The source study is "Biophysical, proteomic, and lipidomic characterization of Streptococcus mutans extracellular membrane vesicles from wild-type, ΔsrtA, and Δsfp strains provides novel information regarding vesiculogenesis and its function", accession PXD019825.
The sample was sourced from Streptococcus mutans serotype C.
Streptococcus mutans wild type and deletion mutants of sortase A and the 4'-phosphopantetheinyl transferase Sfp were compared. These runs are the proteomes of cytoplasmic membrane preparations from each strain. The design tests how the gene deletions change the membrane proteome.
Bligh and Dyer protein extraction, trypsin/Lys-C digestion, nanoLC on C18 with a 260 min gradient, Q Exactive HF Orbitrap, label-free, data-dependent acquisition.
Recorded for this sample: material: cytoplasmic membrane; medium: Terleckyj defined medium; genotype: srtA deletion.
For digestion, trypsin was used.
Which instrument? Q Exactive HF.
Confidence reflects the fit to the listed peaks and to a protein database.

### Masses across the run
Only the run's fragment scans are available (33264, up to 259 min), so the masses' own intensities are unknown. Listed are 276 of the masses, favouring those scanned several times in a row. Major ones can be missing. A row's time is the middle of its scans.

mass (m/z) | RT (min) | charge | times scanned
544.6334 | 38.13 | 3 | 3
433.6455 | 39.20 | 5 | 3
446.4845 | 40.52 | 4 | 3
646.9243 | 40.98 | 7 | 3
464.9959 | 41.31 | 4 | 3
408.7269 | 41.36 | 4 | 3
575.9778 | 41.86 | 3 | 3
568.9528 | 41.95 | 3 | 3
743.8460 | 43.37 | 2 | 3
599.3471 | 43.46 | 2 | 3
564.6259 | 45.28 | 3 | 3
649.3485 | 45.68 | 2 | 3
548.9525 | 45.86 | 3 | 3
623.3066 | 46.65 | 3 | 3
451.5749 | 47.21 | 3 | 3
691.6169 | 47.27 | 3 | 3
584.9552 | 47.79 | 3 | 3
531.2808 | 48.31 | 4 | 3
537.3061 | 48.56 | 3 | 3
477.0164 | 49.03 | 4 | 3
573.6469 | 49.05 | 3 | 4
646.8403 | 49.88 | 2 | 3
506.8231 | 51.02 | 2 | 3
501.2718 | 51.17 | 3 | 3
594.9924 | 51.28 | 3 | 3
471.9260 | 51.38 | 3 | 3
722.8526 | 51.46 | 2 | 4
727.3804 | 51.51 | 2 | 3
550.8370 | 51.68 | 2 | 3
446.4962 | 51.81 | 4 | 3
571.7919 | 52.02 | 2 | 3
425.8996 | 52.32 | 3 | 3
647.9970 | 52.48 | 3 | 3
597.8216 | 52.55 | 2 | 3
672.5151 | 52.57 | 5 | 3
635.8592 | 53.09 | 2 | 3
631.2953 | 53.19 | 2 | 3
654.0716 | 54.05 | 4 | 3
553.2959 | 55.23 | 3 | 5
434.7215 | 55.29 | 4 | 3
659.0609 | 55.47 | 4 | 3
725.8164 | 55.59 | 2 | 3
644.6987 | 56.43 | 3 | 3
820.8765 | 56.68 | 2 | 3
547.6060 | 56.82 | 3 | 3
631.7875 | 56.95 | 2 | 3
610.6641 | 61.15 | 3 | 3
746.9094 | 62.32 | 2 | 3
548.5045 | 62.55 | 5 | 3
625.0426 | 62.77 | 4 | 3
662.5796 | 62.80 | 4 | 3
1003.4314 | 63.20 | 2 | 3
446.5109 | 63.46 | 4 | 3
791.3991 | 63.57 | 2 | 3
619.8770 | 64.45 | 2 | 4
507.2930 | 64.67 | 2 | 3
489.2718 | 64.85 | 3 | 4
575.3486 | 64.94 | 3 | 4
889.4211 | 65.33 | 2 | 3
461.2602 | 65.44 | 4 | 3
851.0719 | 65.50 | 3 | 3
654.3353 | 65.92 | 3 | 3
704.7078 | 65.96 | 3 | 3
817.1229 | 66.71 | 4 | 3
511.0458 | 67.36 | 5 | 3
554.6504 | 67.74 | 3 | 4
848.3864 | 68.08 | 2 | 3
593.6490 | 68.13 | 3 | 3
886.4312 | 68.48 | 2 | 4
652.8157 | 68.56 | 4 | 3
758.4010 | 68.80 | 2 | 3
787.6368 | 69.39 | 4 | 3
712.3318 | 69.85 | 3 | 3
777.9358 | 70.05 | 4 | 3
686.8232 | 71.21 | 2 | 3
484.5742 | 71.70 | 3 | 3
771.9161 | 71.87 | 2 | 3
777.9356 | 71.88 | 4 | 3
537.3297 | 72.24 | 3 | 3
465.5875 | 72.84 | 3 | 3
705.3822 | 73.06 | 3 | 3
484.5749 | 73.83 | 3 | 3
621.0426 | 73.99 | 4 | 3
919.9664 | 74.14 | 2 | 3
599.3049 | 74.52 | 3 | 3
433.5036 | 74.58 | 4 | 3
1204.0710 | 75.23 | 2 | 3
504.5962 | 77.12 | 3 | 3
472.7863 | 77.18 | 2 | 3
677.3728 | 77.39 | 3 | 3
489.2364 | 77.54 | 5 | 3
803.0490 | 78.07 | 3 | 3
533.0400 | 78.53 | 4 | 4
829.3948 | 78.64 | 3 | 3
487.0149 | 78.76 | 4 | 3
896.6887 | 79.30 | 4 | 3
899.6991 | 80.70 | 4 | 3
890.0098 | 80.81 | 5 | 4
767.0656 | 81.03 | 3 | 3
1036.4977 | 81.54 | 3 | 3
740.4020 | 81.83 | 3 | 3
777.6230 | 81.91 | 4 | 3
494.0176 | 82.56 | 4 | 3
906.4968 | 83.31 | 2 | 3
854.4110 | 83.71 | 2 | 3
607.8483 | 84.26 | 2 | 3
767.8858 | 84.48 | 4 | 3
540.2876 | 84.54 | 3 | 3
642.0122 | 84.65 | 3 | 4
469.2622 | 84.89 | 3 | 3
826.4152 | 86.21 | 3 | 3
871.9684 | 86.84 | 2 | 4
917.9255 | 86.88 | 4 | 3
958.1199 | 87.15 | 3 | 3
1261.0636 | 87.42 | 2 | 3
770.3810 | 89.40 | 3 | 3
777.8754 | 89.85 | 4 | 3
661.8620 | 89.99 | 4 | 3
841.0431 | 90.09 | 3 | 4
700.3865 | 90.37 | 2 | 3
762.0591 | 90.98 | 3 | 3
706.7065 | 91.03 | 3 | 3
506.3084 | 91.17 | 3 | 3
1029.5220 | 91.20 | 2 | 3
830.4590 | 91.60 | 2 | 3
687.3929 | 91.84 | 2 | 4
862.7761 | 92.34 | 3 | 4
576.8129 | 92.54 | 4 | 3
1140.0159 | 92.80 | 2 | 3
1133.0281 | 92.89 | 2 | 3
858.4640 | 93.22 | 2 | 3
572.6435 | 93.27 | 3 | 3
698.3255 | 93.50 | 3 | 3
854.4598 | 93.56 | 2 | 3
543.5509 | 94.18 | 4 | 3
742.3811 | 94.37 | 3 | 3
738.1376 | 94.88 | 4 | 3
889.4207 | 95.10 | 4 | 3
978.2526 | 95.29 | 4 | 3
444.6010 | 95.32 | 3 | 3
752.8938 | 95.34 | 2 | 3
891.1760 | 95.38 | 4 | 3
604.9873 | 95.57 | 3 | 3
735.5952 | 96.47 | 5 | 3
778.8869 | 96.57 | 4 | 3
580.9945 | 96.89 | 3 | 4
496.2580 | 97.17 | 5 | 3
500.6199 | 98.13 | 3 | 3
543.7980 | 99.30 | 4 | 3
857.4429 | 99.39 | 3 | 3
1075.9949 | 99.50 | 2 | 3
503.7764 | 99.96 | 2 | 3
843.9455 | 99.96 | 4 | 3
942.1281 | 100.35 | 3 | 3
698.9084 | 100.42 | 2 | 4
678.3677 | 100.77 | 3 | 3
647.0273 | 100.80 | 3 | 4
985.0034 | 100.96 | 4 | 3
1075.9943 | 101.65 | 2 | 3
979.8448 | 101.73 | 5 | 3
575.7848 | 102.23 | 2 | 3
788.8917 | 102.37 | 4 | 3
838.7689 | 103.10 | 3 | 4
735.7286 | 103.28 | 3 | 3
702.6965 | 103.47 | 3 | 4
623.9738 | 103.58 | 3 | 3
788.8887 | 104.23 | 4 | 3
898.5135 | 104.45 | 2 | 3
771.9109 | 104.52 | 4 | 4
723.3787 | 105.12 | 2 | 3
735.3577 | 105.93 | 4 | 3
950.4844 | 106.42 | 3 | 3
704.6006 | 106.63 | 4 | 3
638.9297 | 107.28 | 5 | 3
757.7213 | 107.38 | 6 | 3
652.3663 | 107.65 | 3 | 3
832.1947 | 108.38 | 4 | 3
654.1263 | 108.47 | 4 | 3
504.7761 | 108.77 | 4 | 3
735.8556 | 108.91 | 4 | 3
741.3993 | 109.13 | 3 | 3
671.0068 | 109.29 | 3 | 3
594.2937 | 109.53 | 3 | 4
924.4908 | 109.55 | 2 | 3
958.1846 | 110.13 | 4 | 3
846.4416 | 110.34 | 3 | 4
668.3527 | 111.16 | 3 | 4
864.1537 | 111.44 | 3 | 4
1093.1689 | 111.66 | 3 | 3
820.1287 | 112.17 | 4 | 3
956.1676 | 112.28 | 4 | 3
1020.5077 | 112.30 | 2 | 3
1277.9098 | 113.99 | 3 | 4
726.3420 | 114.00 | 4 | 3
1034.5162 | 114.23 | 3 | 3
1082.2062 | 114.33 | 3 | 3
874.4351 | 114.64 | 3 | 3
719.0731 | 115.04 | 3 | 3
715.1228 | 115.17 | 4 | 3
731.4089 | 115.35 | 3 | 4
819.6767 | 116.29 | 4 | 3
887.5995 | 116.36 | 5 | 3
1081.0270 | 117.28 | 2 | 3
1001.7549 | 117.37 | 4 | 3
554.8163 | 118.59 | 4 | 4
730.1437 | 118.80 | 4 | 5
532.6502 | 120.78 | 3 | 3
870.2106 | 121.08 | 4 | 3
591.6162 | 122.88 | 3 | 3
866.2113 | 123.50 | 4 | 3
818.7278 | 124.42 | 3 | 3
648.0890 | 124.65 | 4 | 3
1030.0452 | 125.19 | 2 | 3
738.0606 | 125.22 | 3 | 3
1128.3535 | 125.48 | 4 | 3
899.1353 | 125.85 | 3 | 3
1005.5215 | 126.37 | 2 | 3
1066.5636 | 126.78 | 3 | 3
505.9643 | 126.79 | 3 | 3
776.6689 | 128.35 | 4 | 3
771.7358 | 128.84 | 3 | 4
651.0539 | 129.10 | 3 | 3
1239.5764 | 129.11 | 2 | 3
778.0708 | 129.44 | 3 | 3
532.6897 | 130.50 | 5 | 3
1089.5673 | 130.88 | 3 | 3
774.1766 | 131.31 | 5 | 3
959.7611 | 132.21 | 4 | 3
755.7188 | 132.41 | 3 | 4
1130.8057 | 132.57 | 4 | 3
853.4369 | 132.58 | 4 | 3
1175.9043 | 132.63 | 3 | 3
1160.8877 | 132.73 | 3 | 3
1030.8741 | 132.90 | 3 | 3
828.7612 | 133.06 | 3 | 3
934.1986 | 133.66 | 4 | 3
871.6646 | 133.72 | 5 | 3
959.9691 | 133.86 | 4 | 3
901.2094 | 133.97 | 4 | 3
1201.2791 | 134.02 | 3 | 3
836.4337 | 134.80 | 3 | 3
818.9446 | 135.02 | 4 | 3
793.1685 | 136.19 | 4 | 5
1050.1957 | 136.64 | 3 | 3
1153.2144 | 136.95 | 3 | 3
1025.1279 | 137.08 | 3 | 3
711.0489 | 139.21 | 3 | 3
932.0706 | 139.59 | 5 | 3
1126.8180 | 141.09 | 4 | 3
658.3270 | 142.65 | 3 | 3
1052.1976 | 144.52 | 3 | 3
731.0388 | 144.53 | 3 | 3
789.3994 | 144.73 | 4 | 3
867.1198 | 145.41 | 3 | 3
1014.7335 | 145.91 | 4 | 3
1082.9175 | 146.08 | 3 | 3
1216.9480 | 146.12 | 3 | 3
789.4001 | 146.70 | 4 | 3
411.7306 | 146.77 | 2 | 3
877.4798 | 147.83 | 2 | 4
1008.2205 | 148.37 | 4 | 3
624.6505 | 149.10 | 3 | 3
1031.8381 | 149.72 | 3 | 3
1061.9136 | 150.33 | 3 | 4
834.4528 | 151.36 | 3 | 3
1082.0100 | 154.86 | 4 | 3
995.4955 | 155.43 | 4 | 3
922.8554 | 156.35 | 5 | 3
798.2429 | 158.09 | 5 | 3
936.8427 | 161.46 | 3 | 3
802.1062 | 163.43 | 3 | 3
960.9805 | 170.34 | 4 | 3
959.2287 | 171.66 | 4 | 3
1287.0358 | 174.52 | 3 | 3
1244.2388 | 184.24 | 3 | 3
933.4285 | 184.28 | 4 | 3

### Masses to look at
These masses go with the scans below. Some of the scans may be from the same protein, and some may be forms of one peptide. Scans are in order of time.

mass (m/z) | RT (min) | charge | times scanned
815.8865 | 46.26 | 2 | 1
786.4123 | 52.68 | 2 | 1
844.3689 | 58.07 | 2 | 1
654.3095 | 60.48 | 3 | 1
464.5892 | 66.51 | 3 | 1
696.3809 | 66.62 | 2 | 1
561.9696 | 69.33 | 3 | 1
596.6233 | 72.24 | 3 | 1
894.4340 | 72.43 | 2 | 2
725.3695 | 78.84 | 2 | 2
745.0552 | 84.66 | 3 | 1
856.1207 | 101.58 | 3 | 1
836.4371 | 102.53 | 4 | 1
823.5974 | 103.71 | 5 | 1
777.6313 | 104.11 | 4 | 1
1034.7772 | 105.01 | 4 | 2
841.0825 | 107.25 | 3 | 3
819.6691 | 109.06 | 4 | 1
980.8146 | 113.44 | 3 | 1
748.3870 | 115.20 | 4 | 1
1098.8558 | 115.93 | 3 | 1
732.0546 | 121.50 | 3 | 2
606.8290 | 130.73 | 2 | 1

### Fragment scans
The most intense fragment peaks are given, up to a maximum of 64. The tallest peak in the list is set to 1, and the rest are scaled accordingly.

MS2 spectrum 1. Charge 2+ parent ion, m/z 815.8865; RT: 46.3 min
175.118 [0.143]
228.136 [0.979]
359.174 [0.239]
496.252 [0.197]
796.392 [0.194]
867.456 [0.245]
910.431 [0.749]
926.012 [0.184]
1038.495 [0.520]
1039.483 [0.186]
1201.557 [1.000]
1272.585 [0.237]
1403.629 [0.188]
Peak assignments: y1 +R = 175.118, y4 +TYG = 496.252, y7 +SNV = 796.392, y8 +N = 910.431, y9 +Q = 1038.495, y10 +Y = 1201.557, y11 +A = 1272.585, y12 +M = 1403.629, b2 +LN = 228.136, b3 +M = 359.174
Peptide candidates:
  LNMAYQNSNVTYGR: 0.99
Source protein: P-type Ca(2+) transporter (SMU_723, Q8DV01)

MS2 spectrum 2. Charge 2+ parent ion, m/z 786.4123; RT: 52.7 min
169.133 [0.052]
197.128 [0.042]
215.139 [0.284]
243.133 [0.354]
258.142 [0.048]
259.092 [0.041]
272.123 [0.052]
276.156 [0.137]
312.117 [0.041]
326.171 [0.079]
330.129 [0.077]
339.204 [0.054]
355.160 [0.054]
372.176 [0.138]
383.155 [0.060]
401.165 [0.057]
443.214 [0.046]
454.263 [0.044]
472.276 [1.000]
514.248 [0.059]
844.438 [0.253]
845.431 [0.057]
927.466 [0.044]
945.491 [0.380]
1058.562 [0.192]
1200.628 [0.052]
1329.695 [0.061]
Peak assignments: y2 +EK = 276.156, y4 +PV = 472.276, y8 = 844.438, y9 +T = 945.491, y10 +L = 1058.562, y12 +AA = 1200.628, y13 +E = 1329.695, b2 +IE = 243.133, b3 +E = 372.176, b4 +A = 443.214, b5 +A = 514.248, y2-H2O = 258.142, y4-H2O = 454.263, y9-H2O = 927.466, a2 = 215.139, internal VP-CO = 169.133, internal VP = 197.128, internal EE = 259.092, internal EAA = 272.123, internal EEA-H2O = 312.117, internal PVE = 326.171, internal EEA = 330.129, internal EEAA = 401.165
Peptide candidates:
  IEEAALTGESVPVEK: 0.99
Source protein: P-type Ca(2+) transporter (SMU_723, Q8DV01)

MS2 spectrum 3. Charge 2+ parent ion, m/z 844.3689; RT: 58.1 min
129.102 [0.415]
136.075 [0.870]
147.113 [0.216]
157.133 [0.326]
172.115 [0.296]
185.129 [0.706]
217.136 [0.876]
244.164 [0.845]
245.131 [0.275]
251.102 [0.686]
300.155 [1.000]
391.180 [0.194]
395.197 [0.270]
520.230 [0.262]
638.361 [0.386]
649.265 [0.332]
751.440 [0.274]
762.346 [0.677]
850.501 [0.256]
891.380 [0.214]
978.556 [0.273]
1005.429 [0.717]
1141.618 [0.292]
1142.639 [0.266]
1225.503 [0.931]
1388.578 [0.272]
Peak assignments: y1 +K = 147.113, y3 +DE = 391.180, y4 +E = 520.230, y5 +E = 649.265, y6 +L = 762.346, y7 +E = 891.380, y8 +N = 1005.429, y10 +GY = 1225.503, y11 +Y = 1388.578, b2 +LA = 185.129, b3 +D = 300.155, y1-H2O = 129.102, a2 = 157.133, Imm-Y = 136.075
Peptide candidates:
  LADYGYNELEEDEK: 0.99
Source protein: P-type Ca(2+) transporter (SMU_723, Q8DV01)

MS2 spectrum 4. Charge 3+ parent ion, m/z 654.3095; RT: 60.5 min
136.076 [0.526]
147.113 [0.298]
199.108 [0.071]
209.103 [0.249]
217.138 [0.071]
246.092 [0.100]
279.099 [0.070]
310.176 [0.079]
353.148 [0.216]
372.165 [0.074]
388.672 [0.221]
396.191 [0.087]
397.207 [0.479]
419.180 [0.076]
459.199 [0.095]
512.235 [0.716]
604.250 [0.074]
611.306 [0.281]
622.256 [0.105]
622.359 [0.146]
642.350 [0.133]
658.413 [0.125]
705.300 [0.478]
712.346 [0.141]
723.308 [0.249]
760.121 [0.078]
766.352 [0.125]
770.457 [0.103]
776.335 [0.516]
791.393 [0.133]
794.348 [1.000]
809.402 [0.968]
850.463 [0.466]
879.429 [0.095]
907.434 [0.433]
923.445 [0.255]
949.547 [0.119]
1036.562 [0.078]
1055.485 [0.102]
Peak assignments: y1 +K = 147.113, y2 +Y = 310.176, y3 +S = 397.207, y3++ = 199.108, b2 +HA = 209.103, b3 +Y = 372.165, b4 +S = 459.199, b5 +Y = 622.256, b6 +T = 723.308, b7 +A = 794.348, b8 +I = 907.434, y7-NH3 = 791.393, b5-H2O = 604.250, b6-H2O = 705.300, b6-H2O++ = 353.148, b7-H2O = 776.335, b7-H2O++ = 388.672, a7 = 766.352, a8 = 879.429, internal MN = 246.092, Imm-Y = 136.076
Peptide candidates:
  HAYSYTAIMNPTVNSYK isolated at M+1: 0.90
Source protein: Glutamine synthetase (glnA, Q8DVU9)

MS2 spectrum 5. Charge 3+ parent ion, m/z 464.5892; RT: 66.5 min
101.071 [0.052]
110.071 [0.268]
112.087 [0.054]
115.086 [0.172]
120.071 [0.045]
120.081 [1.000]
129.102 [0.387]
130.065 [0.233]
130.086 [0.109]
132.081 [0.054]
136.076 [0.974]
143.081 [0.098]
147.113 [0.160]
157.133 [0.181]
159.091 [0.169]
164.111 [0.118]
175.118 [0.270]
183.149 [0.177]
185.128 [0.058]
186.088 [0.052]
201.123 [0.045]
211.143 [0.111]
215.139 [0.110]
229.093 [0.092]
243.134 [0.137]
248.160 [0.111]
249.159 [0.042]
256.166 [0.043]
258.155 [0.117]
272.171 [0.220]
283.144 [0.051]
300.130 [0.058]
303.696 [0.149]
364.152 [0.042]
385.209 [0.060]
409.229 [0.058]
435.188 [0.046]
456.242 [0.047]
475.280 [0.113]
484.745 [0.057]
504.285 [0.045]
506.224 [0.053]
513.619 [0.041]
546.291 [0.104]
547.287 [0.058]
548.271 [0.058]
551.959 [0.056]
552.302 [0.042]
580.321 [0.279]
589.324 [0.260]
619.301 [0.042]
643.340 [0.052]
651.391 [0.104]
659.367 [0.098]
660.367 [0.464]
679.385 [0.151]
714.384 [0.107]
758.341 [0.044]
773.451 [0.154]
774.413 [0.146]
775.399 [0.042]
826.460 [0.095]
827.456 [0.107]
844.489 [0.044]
Peak assignments: y1 +K = 147.113, y2 +T = 248.160, y4 +NL = 475.280, y5 +N = 589.324, y6 +A = 660.367, y7 +L = 773.451, y8 +A = 844.489, y9++ +Y = 504.285, b2 +AA = 143.081, b3 +I = 256.166, b4 +E = 385.209, b5 +Y = 548.271, b6 +A = 619.301, y1-H2O = 129.102, y1-NH3 = 130.086, y6-NH3 = 643.340, y8-NH3 = 827.456, b7-H2O = 714.384, a2 = 115.086, internal ANN = 300.130, internal EYA = 364.152, Imm-Y = 136.076
Peptide candidates:
  AAIEYALANNLTK: 0.99
Source protein: Isocitrate dehydrogenase [NADP] (icd, Q59940)

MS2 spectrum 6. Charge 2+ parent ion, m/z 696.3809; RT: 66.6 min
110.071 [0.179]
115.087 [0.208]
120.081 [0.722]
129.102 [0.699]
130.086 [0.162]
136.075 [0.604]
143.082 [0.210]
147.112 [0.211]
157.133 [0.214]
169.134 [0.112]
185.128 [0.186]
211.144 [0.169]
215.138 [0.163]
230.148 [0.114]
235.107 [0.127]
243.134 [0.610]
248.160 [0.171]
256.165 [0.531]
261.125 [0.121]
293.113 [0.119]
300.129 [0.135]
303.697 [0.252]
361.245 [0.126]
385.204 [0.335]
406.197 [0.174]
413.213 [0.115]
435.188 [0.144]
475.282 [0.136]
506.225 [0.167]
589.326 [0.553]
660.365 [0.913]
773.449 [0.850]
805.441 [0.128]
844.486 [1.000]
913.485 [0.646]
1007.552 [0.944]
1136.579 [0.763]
Same neutral mass as scan 5, in a different charge state and at about the same time. Shared peaks include scan 5's b4, y1, y2, y4, y5, y6, y7 and y8.
Peak assignments: y1 +K = 147.112, y2 +T = 248.160, y3 +L = 361.245, y4 +N = 475.282, y5 +N = 589.326, y6 +A = 660.365, y7 +L = 773.449, y8 +A = 844.486, y9 +Y = 1007.552, y10 +E = 1136.579, b2 +AA = 143.082, b3 +I = 256.165, b4 +E = 385.204, y1-H2O = 129.102, y1-NH3 = 130.086, y2-H2O = 230.148, a2 = 115.087, internal AI-CO = 157.133, internal AI = 185.128, internal LT = 215.138, internal YA = 235.107, internal IE = 243.134, internal EY = 293.113, internal ANN = 300.129, internal IEY = 406.197, internal LANN = 413.213, Imm-Y = 136.075
Peptide candidates:
  AAIEYALANNLTK: 0.99
Source protein: Isocitrate dehydrogenase [NADP] (icd, Q59940)

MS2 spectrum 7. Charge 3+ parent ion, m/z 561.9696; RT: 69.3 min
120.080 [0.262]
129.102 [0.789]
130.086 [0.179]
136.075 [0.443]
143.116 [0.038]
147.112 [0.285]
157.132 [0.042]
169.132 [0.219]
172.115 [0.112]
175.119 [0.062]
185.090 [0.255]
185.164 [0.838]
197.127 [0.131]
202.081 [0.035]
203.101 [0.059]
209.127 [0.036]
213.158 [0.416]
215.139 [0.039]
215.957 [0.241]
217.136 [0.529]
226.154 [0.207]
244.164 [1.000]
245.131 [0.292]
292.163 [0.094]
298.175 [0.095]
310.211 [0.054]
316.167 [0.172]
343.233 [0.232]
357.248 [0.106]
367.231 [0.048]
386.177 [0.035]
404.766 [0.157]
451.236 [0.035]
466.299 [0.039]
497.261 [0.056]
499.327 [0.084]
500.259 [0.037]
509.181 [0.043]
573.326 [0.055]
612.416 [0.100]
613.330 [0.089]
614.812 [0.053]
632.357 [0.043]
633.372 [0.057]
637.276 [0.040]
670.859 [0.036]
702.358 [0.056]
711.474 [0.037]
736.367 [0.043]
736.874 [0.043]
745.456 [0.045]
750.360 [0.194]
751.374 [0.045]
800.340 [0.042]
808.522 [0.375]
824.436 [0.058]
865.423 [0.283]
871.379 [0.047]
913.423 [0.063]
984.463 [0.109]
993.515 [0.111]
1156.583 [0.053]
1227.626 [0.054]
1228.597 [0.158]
Peak assignments: y1 +K = 147.112, y2 +P = 244.164, y3 +I = 357.248, y5 +SE = 573.326, y6 +E = 702.358, y7 +Y = 865.423, y8 +K = 993.515, y8++ = 497.261, y9 +Y = 1156.583, y10 +A = 1227.626, y11++ +I = 670.859, y12++ +M = 736.367, b2 +VL = 213.158, y1-H2O = 129.102, y1-NH3 = 130.086, y2-H2O = 226.154, a2 = 185.164, internal MIA = 316.167, internal YESE = 509.181, Imm-Y = 136.075, y12++ M+1 = 736.874
Peptide candidates:
  VLMIAYKYESEIPK: 0.99
Source protein: P-type Ca(2+) transporter (SMU_723, Q8DV01)

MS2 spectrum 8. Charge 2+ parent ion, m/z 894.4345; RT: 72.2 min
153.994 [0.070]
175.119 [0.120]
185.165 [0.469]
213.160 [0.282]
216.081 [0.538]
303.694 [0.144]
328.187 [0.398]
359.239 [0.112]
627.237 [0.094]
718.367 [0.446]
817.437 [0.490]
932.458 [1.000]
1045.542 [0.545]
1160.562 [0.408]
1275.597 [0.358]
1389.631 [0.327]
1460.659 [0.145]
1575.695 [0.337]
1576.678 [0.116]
Peak assignments: y1 +R = 175.119, y3 +AL = 359.239, y6 +NNM = 718.367, y7 +V = 817.437, y8 +D = 932.458, y9 +I = 1045.542, y10 +D = 1160.562, y11 +D = 1275.597, y12 +N = 1389.631, y13 +A = 1460.659, y14 +D = 1575.695, b2 +LV = 213.160, b3 +D = 328.187, a2 = 185.165
Peptide candidates:
  LVDANDDIDVNNMALR: 0.99
Source protein: P-type Ca(2+) transporter (SMU_723, Q8DV01)

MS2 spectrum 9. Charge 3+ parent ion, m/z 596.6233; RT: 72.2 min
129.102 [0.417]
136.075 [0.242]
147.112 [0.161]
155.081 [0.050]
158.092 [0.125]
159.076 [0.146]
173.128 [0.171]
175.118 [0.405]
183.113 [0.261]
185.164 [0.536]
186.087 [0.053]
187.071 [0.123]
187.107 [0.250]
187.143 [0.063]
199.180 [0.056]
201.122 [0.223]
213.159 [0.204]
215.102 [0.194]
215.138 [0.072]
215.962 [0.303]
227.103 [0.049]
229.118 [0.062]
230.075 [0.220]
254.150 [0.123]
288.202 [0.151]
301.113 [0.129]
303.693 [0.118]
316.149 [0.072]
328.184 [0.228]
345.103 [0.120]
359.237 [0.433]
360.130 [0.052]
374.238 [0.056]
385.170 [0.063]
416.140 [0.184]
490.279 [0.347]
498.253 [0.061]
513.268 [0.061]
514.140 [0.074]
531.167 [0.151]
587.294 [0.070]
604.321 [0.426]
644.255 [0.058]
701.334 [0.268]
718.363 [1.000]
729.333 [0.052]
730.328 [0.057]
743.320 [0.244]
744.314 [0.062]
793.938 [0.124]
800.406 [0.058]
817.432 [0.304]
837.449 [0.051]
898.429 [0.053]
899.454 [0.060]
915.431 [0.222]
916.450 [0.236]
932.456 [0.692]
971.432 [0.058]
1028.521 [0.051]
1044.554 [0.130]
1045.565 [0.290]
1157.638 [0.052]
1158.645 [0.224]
Same neutral mass as scan 8, in a different charge state and at about the same time. Shared peaks include scan 8's b2, b3, y1, y3, y6, y7 and y8.
Peak assignments: y1 +R = 175.118, y2 +L = 288.202, y3 +A = 359.237, y4 +M = 490.279, y5 +N = 604.321, y6 +N = 718.363, y7 +V = 817.432, y8 +D = 932.456, b2 +LV = 213.159, b3 +D = 328.184, b5 +AN = 513.268, b7 +DD = 743.320, b9 +ID = 971.432, y1-NH3 = 158.092, y5-NH3 = 587.294, y6-NH3 = 701.334, y7-NH3 = 800.406, y8-NH3 = 915.431, y9-NH3 = 1028.521, a2 = 185.164, internal DA-CO = 159.076, internal AN = 186.087, internal DA = 187.071, internal VD-CO = 187.107, internal DI-CO = 201.122, internal VD = 215.102, internal DI = 229.118, internal ND = 230.075, internal DAN = 301.113, internal NDD = 345.103, internal NNM = 360.130, internal DAND = 416.140
Peptide candidates:
  LVDANDDIDVNNMALR: 0.99
Source protein: P-type Ca(2+) transporter (SMU_723, Q8DV01)

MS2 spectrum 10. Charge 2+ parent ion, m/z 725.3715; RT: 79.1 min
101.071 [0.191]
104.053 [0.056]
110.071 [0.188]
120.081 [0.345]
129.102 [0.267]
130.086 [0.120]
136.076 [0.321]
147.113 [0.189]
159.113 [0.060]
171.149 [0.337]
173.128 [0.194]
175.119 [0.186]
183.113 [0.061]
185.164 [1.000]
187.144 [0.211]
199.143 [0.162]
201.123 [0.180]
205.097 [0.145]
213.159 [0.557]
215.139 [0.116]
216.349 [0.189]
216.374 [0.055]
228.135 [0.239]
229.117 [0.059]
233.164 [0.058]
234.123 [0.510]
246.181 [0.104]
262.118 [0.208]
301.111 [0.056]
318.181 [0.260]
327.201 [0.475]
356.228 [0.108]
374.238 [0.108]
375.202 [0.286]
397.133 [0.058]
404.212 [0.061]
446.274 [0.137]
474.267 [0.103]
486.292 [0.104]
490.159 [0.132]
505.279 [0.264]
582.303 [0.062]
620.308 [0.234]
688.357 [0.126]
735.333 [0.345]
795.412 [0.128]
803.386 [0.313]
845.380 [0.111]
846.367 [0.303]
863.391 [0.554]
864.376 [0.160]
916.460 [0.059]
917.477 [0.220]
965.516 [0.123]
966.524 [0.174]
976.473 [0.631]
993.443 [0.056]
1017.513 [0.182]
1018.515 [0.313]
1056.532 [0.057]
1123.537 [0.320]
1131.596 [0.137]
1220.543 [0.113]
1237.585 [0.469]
Peak assignments: y1 +K = 147.113, y2 +V = 246.181, y3 +Q = 374.238, y4 +M = 505.279, y5 +D = 620.308, y6 +D = 735.333, y7 +Q = 863.391, y8 +L = 976.473, y9 +F = 1123.537, y10 +N = 1237.585, b2 +VI = 213.159, b3 +N = 327.201, b4 +F = 474.267, y1-H2O = 129.102, y1-NH3 = 130.086, y3-H2O = 356.228, y7-H2O = 845.380, y7-NH3 = 846.367, a2 = 185.164, a4 = 446.274, internal IN = 228.135, internal NF-CO = 234.123, internal NF = 262.118, internal INF = 375.202, internal QDDM = 490.159, Imm-Q = 101.071, Imm-M = 104.053, Imm-F = 120.081
Peptide candidates:
  VINFLQDDMQVK: 0.99
Source protein: Isocitrate dehydrogenase [NADP] (icd, Q59940)
Looks chimeric with: FGILTLDGQVQEK (2+), giving b2 = 205.097, b3 = 318.181, y3 = 404.212, y6 = 688.357, y7 = 803.386, y9 = 1017.513

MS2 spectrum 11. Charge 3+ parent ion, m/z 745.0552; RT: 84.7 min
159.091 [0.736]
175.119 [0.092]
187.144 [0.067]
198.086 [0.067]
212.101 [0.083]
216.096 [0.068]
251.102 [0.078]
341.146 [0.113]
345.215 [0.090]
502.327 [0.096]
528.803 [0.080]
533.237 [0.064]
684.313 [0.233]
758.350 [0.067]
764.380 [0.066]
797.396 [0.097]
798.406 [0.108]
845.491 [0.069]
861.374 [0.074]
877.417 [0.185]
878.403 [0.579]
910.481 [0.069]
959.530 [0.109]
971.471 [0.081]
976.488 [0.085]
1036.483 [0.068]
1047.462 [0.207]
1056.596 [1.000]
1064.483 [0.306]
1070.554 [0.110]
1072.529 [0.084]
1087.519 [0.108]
Peak assignments: y3++ +IIK = 187.144, y4 +E = 502.327, y9 = 1056.596, y9++ = 528.803, b8 = 878.403, b9 +W = 1064.483, b8-NH3 = 861.374, b9-NH3 = 1047.462, a9 = 1036.483, internal PNE = 341.146, Imm-W = 159.091
Peptide candidates:
  KAYNETGNWLPNETLEIIK: 0.90
Source protein: Isocitrate dehydrogenase [NADP] (icd, Q59940)

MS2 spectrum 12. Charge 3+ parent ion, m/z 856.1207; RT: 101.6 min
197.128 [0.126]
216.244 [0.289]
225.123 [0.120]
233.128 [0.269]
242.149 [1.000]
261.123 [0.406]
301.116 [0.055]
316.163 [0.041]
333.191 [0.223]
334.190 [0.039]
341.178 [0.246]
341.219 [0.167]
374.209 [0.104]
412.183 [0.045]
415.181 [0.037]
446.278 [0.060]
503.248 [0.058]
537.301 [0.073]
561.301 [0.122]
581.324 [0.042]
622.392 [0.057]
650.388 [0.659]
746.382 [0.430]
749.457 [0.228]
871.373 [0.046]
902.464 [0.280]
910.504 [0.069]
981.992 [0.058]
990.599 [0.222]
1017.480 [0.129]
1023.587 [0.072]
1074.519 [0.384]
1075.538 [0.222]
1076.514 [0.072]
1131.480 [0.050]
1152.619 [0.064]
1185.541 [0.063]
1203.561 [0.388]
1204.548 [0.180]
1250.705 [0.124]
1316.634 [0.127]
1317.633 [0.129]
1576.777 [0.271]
Peak assignments: y2 +WK = 333.191, y3 +I = 446.278, y4 +D = 561.301, y6 +GQ = 746.382, y8 +GV = 902.464, y9 +D = 1017.480, y10 +G = 1074.519, y11 +E = 1203.561, y12 +I = 1316.634, y14 +PY = 1576.777, b2 +LQ = 242.149, b3 +V = 341.219, b9 = 990.599, b11 +PY = 1250.705, y2-NH3 = 316.163, y11-H2O = 1185.541, b2-NH3 = 225.123, internal VP = 197.128, internal PY-CO = 233.128, internal PY = 261.123, internal GQD = 301.116, internal IPY = 374.209, internal IEGD = 415.181, internal PYIE = 503.248, internal PDKPV = 537.301, internal PDKPVI = 650.388, y12 M+1 = 1317.633
Peptide candidates:
  LQVPDKPVIPYIEGDGVGQDIWK: 0.99
Source protein: Isocitrate dehydrogenase [NADP] (icd, Q59940)

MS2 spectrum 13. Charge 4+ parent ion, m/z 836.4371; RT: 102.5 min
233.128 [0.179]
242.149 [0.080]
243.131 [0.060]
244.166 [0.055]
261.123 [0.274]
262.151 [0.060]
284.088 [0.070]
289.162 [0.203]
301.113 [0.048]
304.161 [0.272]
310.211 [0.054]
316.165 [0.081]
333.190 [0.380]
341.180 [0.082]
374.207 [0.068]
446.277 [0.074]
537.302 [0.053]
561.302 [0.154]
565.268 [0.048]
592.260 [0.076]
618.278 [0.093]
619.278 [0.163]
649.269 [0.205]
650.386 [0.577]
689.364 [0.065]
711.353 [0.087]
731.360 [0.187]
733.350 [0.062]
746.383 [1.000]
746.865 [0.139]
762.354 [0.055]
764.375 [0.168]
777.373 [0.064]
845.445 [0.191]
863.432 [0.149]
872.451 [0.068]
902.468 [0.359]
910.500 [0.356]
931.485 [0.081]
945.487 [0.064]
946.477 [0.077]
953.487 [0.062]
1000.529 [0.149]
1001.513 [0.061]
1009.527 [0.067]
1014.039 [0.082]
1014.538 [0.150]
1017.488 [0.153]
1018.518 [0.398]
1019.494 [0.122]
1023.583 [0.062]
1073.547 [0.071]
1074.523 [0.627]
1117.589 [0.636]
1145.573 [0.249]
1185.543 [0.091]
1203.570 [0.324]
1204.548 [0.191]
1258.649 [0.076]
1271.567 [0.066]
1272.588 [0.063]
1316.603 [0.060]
Against scan 12, the neutral mass is about 776.38 Da heavier. Shared peaks include scan 12's y2, y3, y4, y6, y8, y9, y10 and y11. Moved by the same mass: that scan's b2 to 1018.518 (b9 here), b3 to 1117.589 (b10 here).
Peak assignments: y2 +WK = 333.190, y3 +I = 446.277, y4 +D = 561.302, y5 +Q = 689.364, y6 +G = 746.383, y7 +V = 845.445, y8 +G = 902.468, y9 +D = 1017.488, y10 +G = 1074.523, y11 +E = 1203.570, b5 = 592.260, b7 +GK = 777.373, b9 +LQ = 1018.518, b10 +V = 1117.589, b18++ = 1014.039, y11-H2O = 1185.543, y13-H2O++ = 731.360, b3-H2O = 316.165, b8-H2O = 872.451, b9-H2O = 1000.529, b9-NH3 = 1001.513, internal PY-CO = 233.128, internal LQ = 242.149, internal PY = 261.123, internal GQD = 301.113, internal PVI = 310.211, internal PDK = 341.180, internal IPY = 374.207, internal PDKPV = 537.302, internal PDKPVI = 650.386, b18++ M+1 = 1014.538
Peptide candidates:
  VSFEEGKLQVPDKPVIPYIEGDGVGQDIWK: 0.99
Source protein: Isocitrate dehydrogenase [NADP] (icd, Q59940)

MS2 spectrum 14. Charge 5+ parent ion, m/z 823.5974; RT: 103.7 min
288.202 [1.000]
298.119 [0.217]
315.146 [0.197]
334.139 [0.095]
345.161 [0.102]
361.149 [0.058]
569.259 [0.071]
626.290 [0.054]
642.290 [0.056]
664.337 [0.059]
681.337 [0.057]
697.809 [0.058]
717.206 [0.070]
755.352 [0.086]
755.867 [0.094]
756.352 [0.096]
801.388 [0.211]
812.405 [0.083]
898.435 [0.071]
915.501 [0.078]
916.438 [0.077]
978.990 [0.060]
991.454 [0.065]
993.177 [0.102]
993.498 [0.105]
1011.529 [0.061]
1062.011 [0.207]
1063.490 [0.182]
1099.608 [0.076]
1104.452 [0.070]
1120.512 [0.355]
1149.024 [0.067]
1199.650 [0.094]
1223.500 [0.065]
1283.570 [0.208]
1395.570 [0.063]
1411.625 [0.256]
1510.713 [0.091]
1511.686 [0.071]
Peak assignments: y2 +IR = 288.202, y5 +NFD = 664.337, y6 +H = 801.388, y7 +D = 916.438, y8 +F = 1063.490, y9 +G = 1120.512, y10 +Y = 1283.570, y10++ = 642.290, y11 +Q = 1411.625, y12 +V = 1510.713, y12++ = 755.867, y13++ +L = 812.405, y15++ +TA = 898.435, y18++ +PTE = 1062.011, b3 +VMN = 345.161, y11-NH3++ = 697.809
Peptide candidates:
  VMNFANDSKVDAN[+0.9840]GKLIGDPTETALVQYGFDHNFDIR isolated at M+1: 0.65
  VMNFAN[+0.9840]DSKVDANGKLIGDPTETALVQYGFDHNFDIR isolated at M+1: 0.15
  another sequence or form: 0.20
Source protein: P-type Ca(2+) transporter (SMU_723, Q8DV01), if the peptide is right

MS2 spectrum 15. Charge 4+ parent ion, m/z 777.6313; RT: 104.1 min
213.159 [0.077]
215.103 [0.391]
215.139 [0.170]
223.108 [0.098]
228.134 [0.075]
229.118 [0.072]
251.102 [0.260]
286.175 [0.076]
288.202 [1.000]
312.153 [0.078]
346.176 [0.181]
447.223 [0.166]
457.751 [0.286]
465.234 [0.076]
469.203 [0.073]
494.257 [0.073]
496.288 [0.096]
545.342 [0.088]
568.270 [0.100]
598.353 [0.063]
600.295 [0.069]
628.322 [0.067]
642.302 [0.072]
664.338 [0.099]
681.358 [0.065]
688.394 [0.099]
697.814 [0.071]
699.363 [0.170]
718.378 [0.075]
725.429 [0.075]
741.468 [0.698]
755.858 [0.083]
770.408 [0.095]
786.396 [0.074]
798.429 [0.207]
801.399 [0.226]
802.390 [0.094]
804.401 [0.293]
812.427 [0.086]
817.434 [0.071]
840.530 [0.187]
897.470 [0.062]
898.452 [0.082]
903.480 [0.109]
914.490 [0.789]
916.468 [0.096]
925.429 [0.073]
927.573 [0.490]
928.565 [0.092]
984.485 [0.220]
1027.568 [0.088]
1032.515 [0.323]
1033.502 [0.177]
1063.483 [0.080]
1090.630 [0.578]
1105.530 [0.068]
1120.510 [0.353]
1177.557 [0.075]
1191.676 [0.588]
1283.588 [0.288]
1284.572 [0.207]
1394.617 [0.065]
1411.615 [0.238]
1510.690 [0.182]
Peak assignments: y2 +IR = 288.202, y5 +NFD = 664.338, y6 +H = 801.399, y8 +FD = 1063.483, y9 +G = 1120.510, y10 +Y = 1283.588, y10++ = 642.302, y11 +Q = 1411.615, y12 +V = 1510.690, y12++ = 755.858, y15++ +TAL = 898.452, b2 +VD = 215.103, b7 = 699.363, b10 +IGD = 984.485, y11-NH3 = 1394.617, y11-NH3++ = 697.814, b6-H2O = 568.270, b7-H2O = 681.358, b18-H2O++ = 903.480, internal TAL = 286.175
Peptide candidates:
  VDAN[+0.9840]GKLIGDPTETALVQYGFDHNFDIR isolated at M+1: 0.90
Source protein: P-type Ca(2+) transporter (SMU_723, Q8DV01)

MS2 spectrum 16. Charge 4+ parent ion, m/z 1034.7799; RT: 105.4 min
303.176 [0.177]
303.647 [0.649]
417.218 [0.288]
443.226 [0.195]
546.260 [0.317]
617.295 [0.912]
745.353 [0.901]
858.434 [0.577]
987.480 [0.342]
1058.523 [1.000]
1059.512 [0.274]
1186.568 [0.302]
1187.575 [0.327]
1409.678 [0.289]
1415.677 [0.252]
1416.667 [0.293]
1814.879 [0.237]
Peak assignments: none made
Peptide candidates: unidentified

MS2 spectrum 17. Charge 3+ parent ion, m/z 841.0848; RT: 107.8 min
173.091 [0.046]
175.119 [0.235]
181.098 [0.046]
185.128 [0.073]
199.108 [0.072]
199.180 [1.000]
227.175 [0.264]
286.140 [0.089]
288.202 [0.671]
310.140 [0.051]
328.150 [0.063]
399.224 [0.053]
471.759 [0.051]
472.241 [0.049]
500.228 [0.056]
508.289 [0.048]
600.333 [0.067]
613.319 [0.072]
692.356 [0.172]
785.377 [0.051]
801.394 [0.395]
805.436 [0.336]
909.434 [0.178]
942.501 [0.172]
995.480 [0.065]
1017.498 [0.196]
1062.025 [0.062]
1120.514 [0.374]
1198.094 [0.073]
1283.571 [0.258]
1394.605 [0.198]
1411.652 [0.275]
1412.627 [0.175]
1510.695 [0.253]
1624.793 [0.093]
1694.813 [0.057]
Peak assignments: y1 +R = 175.119, y2 +I = 288.202, y6 = 801.394, y9 +GFD = 1120.514, y10 +Y = 1283.571, y11 +Q = 1411.652, y12 +V = 1510.695, y14 +AL = 1694.813, y18++ = 1062.025, b2 +LI = 227.175, b4 +GD = 399.224, y11-NH3 = 1394.605, a2 = 199.180, internal TA = 173.091, internal PT-H2O = 181.098, internal AL = 185.128, internal PT = 199.108, internal IGD = 286.140, internal PTE-H2O = 310.140, internal PTE = 328.150, internal PTETAL = 613.319
Peptide candidates:
  LIGDPTETALVQYGFDHNFDIR: 0.90
Source protein: P-type Ca(2+) transporter (SMU_723, Q8DV01)

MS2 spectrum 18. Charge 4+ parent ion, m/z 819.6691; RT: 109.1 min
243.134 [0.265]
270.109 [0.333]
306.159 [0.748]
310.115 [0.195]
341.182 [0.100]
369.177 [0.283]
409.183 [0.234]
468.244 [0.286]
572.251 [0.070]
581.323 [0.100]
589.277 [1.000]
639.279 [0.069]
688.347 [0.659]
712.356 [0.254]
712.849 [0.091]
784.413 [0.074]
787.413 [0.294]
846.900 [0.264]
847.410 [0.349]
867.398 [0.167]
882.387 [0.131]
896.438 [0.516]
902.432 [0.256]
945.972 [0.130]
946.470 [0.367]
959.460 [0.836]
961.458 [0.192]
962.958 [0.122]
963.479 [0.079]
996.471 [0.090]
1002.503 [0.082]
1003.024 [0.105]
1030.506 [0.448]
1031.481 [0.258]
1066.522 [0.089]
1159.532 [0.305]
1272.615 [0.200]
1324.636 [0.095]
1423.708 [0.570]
Peak assignments: y2 +MR = 306.159, y5 +PAD = 589.277, y6 +V = 688.347, y7 +V = 787.413, y8 +D = 902.432, y9 +G = 959.460, y10 +A = 1030.506, y11 +E = 1159.532, y12 +L = 1272.615, b3 +DGH = 310.115, b4 +V = 409.183, b6 +TE = 639.279, b8 +ID = 867.398, b12 = 1324.636, b13 +V = 1423.708, b13++ = 712.356, b16++ +PGD = 846.900, b17++ +V = 896.438, b18++ +V = 945.972, b19++ +L = 1002.503, y5-NH3 = 572.251, internal EI = 243.134, internal PGD = 270.109, internal VPGD = 369.177, internal PGDVV = 468.244
Peptide candidates:
  DGHVTEIDSKELVPGDVVLLEAGDVVPADMR: 0.99
Source protein: P-type Ca(2+) transporter (SMU_723, Q8DV01)

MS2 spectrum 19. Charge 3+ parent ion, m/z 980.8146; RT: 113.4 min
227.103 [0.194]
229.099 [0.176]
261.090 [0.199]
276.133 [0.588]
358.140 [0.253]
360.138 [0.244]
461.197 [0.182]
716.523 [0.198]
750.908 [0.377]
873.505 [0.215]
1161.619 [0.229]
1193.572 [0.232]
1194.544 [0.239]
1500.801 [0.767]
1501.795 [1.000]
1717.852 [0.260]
Peak assignments: y8 = 873.505, y10 +C[+57.0215]K = 1161.619, y13 +PEI = 1500.801, y13++ = 750.908, b2 +MP = 229.099, b3 +M = 360.138, internal PME = 358.140, y13 M+1 = 1501.795
Peptide candidates:
  MPMEGFGVFQVTDPEIC[+57.0215]KESVLNAIK isolated at M+1: 0.55
  another sequence or form: 0.45
Source protein: Oxidoreductase, aldo/keto reductase family (SMU_679, Q8DV37), if the peptide is right

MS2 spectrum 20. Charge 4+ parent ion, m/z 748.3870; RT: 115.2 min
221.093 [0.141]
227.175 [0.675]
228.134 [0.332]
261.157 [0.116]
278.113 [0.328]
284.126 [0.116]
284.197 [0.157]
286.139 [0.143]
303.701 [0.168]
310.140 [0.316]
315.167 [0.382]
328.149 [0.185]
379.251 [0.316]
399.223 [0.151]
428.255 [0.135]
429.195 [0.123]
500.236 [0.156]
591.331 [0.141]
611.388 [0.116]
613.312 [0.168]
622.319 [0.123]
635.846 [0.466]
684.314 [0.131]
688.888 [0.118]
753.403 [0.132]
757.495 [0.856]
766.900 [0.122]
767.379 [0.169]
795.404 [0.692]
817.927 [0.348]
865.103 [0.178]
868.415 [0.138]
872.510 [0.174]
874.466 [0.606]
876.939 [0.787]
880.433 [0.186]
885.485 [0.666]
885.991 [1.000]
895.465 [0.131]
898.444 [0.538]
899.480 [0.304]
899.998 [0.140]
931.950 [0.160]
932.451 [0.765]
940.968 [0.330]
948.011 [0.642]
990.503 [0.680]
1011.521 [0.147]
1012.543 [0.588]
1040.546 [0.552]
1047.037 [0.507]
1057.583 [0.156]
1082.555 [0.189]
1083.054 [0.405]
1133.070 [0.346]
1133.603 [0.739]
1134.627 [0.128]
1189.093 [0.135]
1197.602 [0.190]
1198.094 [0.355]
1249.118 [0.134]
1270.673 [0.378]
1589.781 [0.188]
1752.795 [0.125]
Compared with scan 17, this peptide measures about 469.29 Da heavier. Shared peaks include that scan's b2 and b4. Shifted by that mass: scan 17's y2 to 757.495 (y6 here), y6 to 1270.673 (y10 here), y9 to 1589.781 (y13 here).
Peak assignments: y6 = 757.495, y6++ = 379.251, y7 +D = 872.510, y10 +HNF = 1270.673, y10++ = 635.846, y12++ +FD = 766.900, y13 +G = 1589.781, y13++ = 795.404, y14++ +Y = 876.939, y15++ +Q = 940.968, y16++ +V = 990.503, y17++ +L = 1047.037, y18++ +A = 1082.555, y19++ +T = 1133.070, y20++ +E = 1197.602, b2 +LI = 227.175, b3 +G = 284.197, b4 +D = 399.223, b9 = 898.444, b10 +L = 1011.521, y7-NH3++ = 428.255, y14-NH3++ = 868.415, y15-H2O++ = 931.950, y15-NH3++ = 932.451, y20-NH3++ = 1189.093, b9-H2O = 880.433, internal YG = 221.093, internal VQ = 228.134, internal IGD = 286.139, internal PTE-H2O = 310.140, internal PTE = 328.149, internal PTET = 429.195, internal PTETA = 500.236, y18++ M+1 = 1083.054, y20++ M+1 = 1198.094
Peptide candidates:
  LIGDPTETALVQYGFDHNFDIREVLK: 0.99
Source protein: P-type Ca(2+) transporter (SMU_723, Q8DV01)

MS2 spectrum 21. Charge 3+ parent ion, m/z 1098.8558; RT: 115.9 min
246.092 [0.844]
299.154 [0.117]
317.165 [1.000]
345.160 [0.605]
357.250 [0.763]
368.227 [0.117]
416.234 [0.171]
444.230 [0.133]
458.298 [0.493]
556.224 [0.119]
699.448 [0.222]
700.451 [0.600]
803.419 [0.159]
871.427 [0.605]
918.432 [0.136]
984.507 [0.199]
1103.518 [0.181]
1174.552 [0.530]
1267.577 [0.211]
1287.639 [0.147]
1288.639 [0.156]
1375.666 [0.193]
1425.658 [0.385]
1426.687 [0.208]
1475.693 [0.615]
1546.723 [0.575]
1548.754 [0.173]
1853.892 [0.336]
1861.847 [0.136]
Peak assignments: y3 +PLK = 357.250, y4 +T = 458.298, y7 +ETD = 803.419, y8 +D = 918.432, y10 +NA = 1103.518, y11 +A = 1174.552, y12 +L = 1287.639, y14 +GM = 1475.693, y15 +A = 1546.723, y18 +GHI = 1853.892, y24++ = 1267.577, y27++ +TNT = 1425.658, b3 +GMG = 246.092, b4 +V = 345.160, b5 +V = 444.230, a4 = 317.165, a5 = 416.234, y12 M+1 = 1288.639
Peptide candidates:
  GMGVVTNTGMYTEVGHIAGMLANADETDTPLK isolated at M+1: 0.90
Source protein: P-type Ca(2+) transporter (SMU_723, Q8DV01)

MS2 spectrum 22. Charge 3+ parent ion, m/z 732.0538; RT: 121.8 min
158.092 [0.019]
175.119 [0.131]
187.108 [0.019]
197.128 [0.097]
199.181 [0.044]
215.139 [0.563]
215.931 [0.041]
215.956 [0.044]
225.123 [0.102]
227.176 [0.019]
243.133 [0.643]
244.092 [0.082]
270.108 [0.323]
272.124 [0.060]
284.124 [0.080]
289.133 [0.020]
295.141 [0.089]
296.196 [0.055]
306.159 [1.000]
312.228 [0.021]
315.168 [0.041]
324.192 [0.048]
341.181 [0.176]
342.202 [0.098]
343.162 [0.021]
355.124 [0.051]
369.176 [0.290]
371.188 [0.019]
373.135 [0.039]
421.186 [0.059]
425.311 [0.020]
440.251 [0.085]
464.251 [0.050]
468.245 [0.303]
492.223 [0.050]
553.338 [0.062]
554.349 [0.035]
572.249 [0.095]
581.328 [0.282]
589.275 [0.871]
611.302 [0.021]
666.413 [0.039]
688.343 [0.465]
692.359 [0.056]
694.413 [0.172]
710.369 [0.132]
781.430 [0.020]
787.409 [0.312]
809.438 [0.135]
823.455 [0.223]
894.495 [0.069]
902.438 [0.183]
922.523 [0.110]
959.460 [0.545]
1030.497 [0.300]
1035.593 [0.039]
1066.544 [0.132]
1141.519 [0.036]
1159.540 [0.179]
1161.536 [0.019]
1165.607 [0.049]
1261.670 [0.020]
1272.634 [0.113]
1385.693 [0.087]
Relative to scan 18, this peptide measures about 1081.51 Da lighter. The peaks in common include scan 18's y5, y6, y7, y8, y9, y10, y11 and y12. Moved by the same mass: scan 18's b12 to 243.133 (b2 here), b13 to 342.202 (b3 here).
Peak assignments: y1 +R = 175.119, y2 +M = 306.159, y3 +D = 421.186, y4 +A = 492.223, y5 +P = 589.275, y5++ = 295.141, y6 +V = 688.343, y7 +V = 787.409, y8 +D = 902.438, y9 +G = 959.460, y10 +A = 1030.497, y11 +E = 1159.540, y12 +L = 1272.634, b2 +EL = 243.133, b3 +V = 342.202, b6 +PGD = 611.302, b7 +V = 710.369, b8 +V = 809.438, b9 +L = 922.523, y1-NH3 = 158.092, y2-NH3 = 289.133, y5-NH3 = 572.249, y11-H2O = 1141.519, b2-H2O = 225.123, b3-H2O = 324.192, b7-H2O = 692.359, a2 = 215.139, internal VP = 197.128, internal LL-CO = 199.181, internal LL = 227.176, internal AGD = 244.092, internal PGD = 270.108, internal GDV = 272.124, internal PAD = 284.124, internal VVP = 296.196, internal VVL = 312.228, internal AGDV = 343.162, internal VPGD = 369.176, internal EAGD = 373.135, internal VVLL = 425.311, internal PGDVV = 468.245, internal PGDVVL = 581.328
Peptide candidates:
  ELVPGDVVLLEAGDVVPADMR: 0.99
Source protein: P-type Ca(2+) transporter (SMU_723, Q8DV01)

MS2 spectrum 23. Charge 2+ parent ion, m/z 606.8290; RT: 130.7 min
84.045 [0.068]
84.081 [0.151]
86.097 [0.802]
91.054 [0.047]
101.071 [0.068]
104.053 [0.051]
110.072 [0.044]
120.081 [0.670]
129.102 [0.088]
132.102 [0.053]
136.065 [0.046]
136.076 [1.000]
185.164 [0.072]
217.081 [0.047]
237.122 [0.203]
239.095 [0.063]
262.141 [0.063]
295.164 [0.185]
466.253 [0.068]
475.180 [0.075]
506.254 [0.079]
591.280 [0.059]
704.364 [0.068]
Peak assignments: y1 +L = 132.102, y2 +Y = 295.164, b5 = 591.280, b6 +L = 704.364, b4-NH3 = 475.180, a1 = 101.071, internal SE = 217.081, Imm-E-H2O = 84.045, Imm-L/I = 86.097, Imm-F = 120.081, Imm-Y = 136.076
Peptide candidates:
  QFSEVLLTYL: 0.90
Source protein: Isocitrate dehydrogenase [NADP] (icd, Q59940)

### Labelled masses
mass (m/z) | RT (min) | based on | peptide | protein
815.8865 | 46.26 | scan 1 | LNMAYQNSNVTYGR | P-type Ca(2+) transporter (Q8DV01)
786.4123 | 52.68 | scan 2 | IEEAALTGESVPVEK | P-type Ca(2+) transporter (Q8DV01)
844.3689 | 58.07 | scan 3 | LADYGYNELEEDEK | P-type Ca(2+) transporter (Q8DV01)
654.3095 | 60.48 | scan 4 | HAYSYTAIMNPTVNSYK isolated at M+1 | glnA
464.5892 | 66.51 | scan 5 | AAIEYALANNLTK | icd
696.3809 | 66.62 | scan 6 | AAIEYALANNLTK | icd
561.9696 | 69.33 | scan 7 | VLMIAYKYESEIPK | P-type Ca(2+) transporter (Q8DV01)
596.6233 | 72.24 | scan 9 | LVDANDDIDVNNMALR | P-type Ca(2+) transporter (Q8DV01)
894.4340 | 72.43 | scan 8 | LVDANDDIDVNNMALR | P-type Ca(2+) transporter (Q8DV01)
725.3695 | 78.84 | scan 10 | VINFLQDDMQVK | icd
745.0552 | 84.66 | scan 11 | KAYNETGNWLPNETLEIIK | icd
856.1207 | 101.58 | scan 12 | LQVPDKPVIPYIEGDGVGQDIWK | icd
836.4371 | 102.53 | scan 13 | VSFEEGKLQVPDKPVIPYIEGDGVGQDIWK | icd
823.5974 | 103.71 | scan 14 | VMNFANDSKVDAN[+0.9840]GKLIGDPTETALVQYGFDHNFDIR isolated at M+1 (uncertain) | P-type Ca(2+) transporter (Q8DV01), if the peptide is right
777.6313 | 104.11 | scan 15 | VDAN[+0.9840]GKLIGDPTETALVQYGFDHNFDIR isolated at M+1 | P-type Ca(2+) transporter (Q8DV01)
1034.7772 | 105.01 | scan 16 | unknown | -
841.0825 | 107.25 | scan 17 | LIGDPTETALVQYGFDHNFDIR | P-type Ca(2+) transporter (Q8DV01)
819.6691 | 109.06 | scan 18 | DGHVTEIDSKELVPGDVVLLEAGDVVPADMR | P-type Ca(2+) transporter (Q8DV01)
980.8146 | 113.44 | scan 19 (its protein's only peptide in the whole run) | MPMEGFGVFQVTDPEIC[+57.0215]KESVLNAIK isolated at M+1 (uncertain) | Oxidoreductase, aldo/keto reductase family (Q8DV37), if the peptide is right (rests on one peptide)
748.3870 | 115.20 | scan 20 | LIGDPTETALVQYGFDHNFDIREVLK | P-type Ca(2+) transporter (Q8DV01)
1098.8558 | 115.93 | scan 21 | GMGVVTNTGMYTEVGHIAGMLANADETDTPLK isolated at M+1 | P-type Ca(2+) transporter (Q8DV01)
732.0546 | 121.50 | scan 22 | ELVPGDVVLLEAGDVVPADMR | P-type Ca(2+) transporter (Q8DV01)
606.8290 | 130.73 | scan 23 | QFSEVLLTYL | icd

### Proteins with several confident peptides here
- Scans 1, 2, 3, 7, 8, 9, 15, 17, 18, 20, 21 and 22: 11 peptides of P-type Ca(2+) transporter (SMU_723, Q8DV01). These scans cover residues 38-51, 130-160, 169-183, 199-244, 357-372, 382-413 and 490-503 of its 893 residues. Scan 14 may belong here too.
- Scans 5, 6, 10, 11, 12, 13 and 23: 6 peptides of Isocitrate dehydrogenase [NADP] (icd, Q59940). These scans cover residues 5-34, 64-82, 164-175, 201-213 and 384-393 of its 393 residues.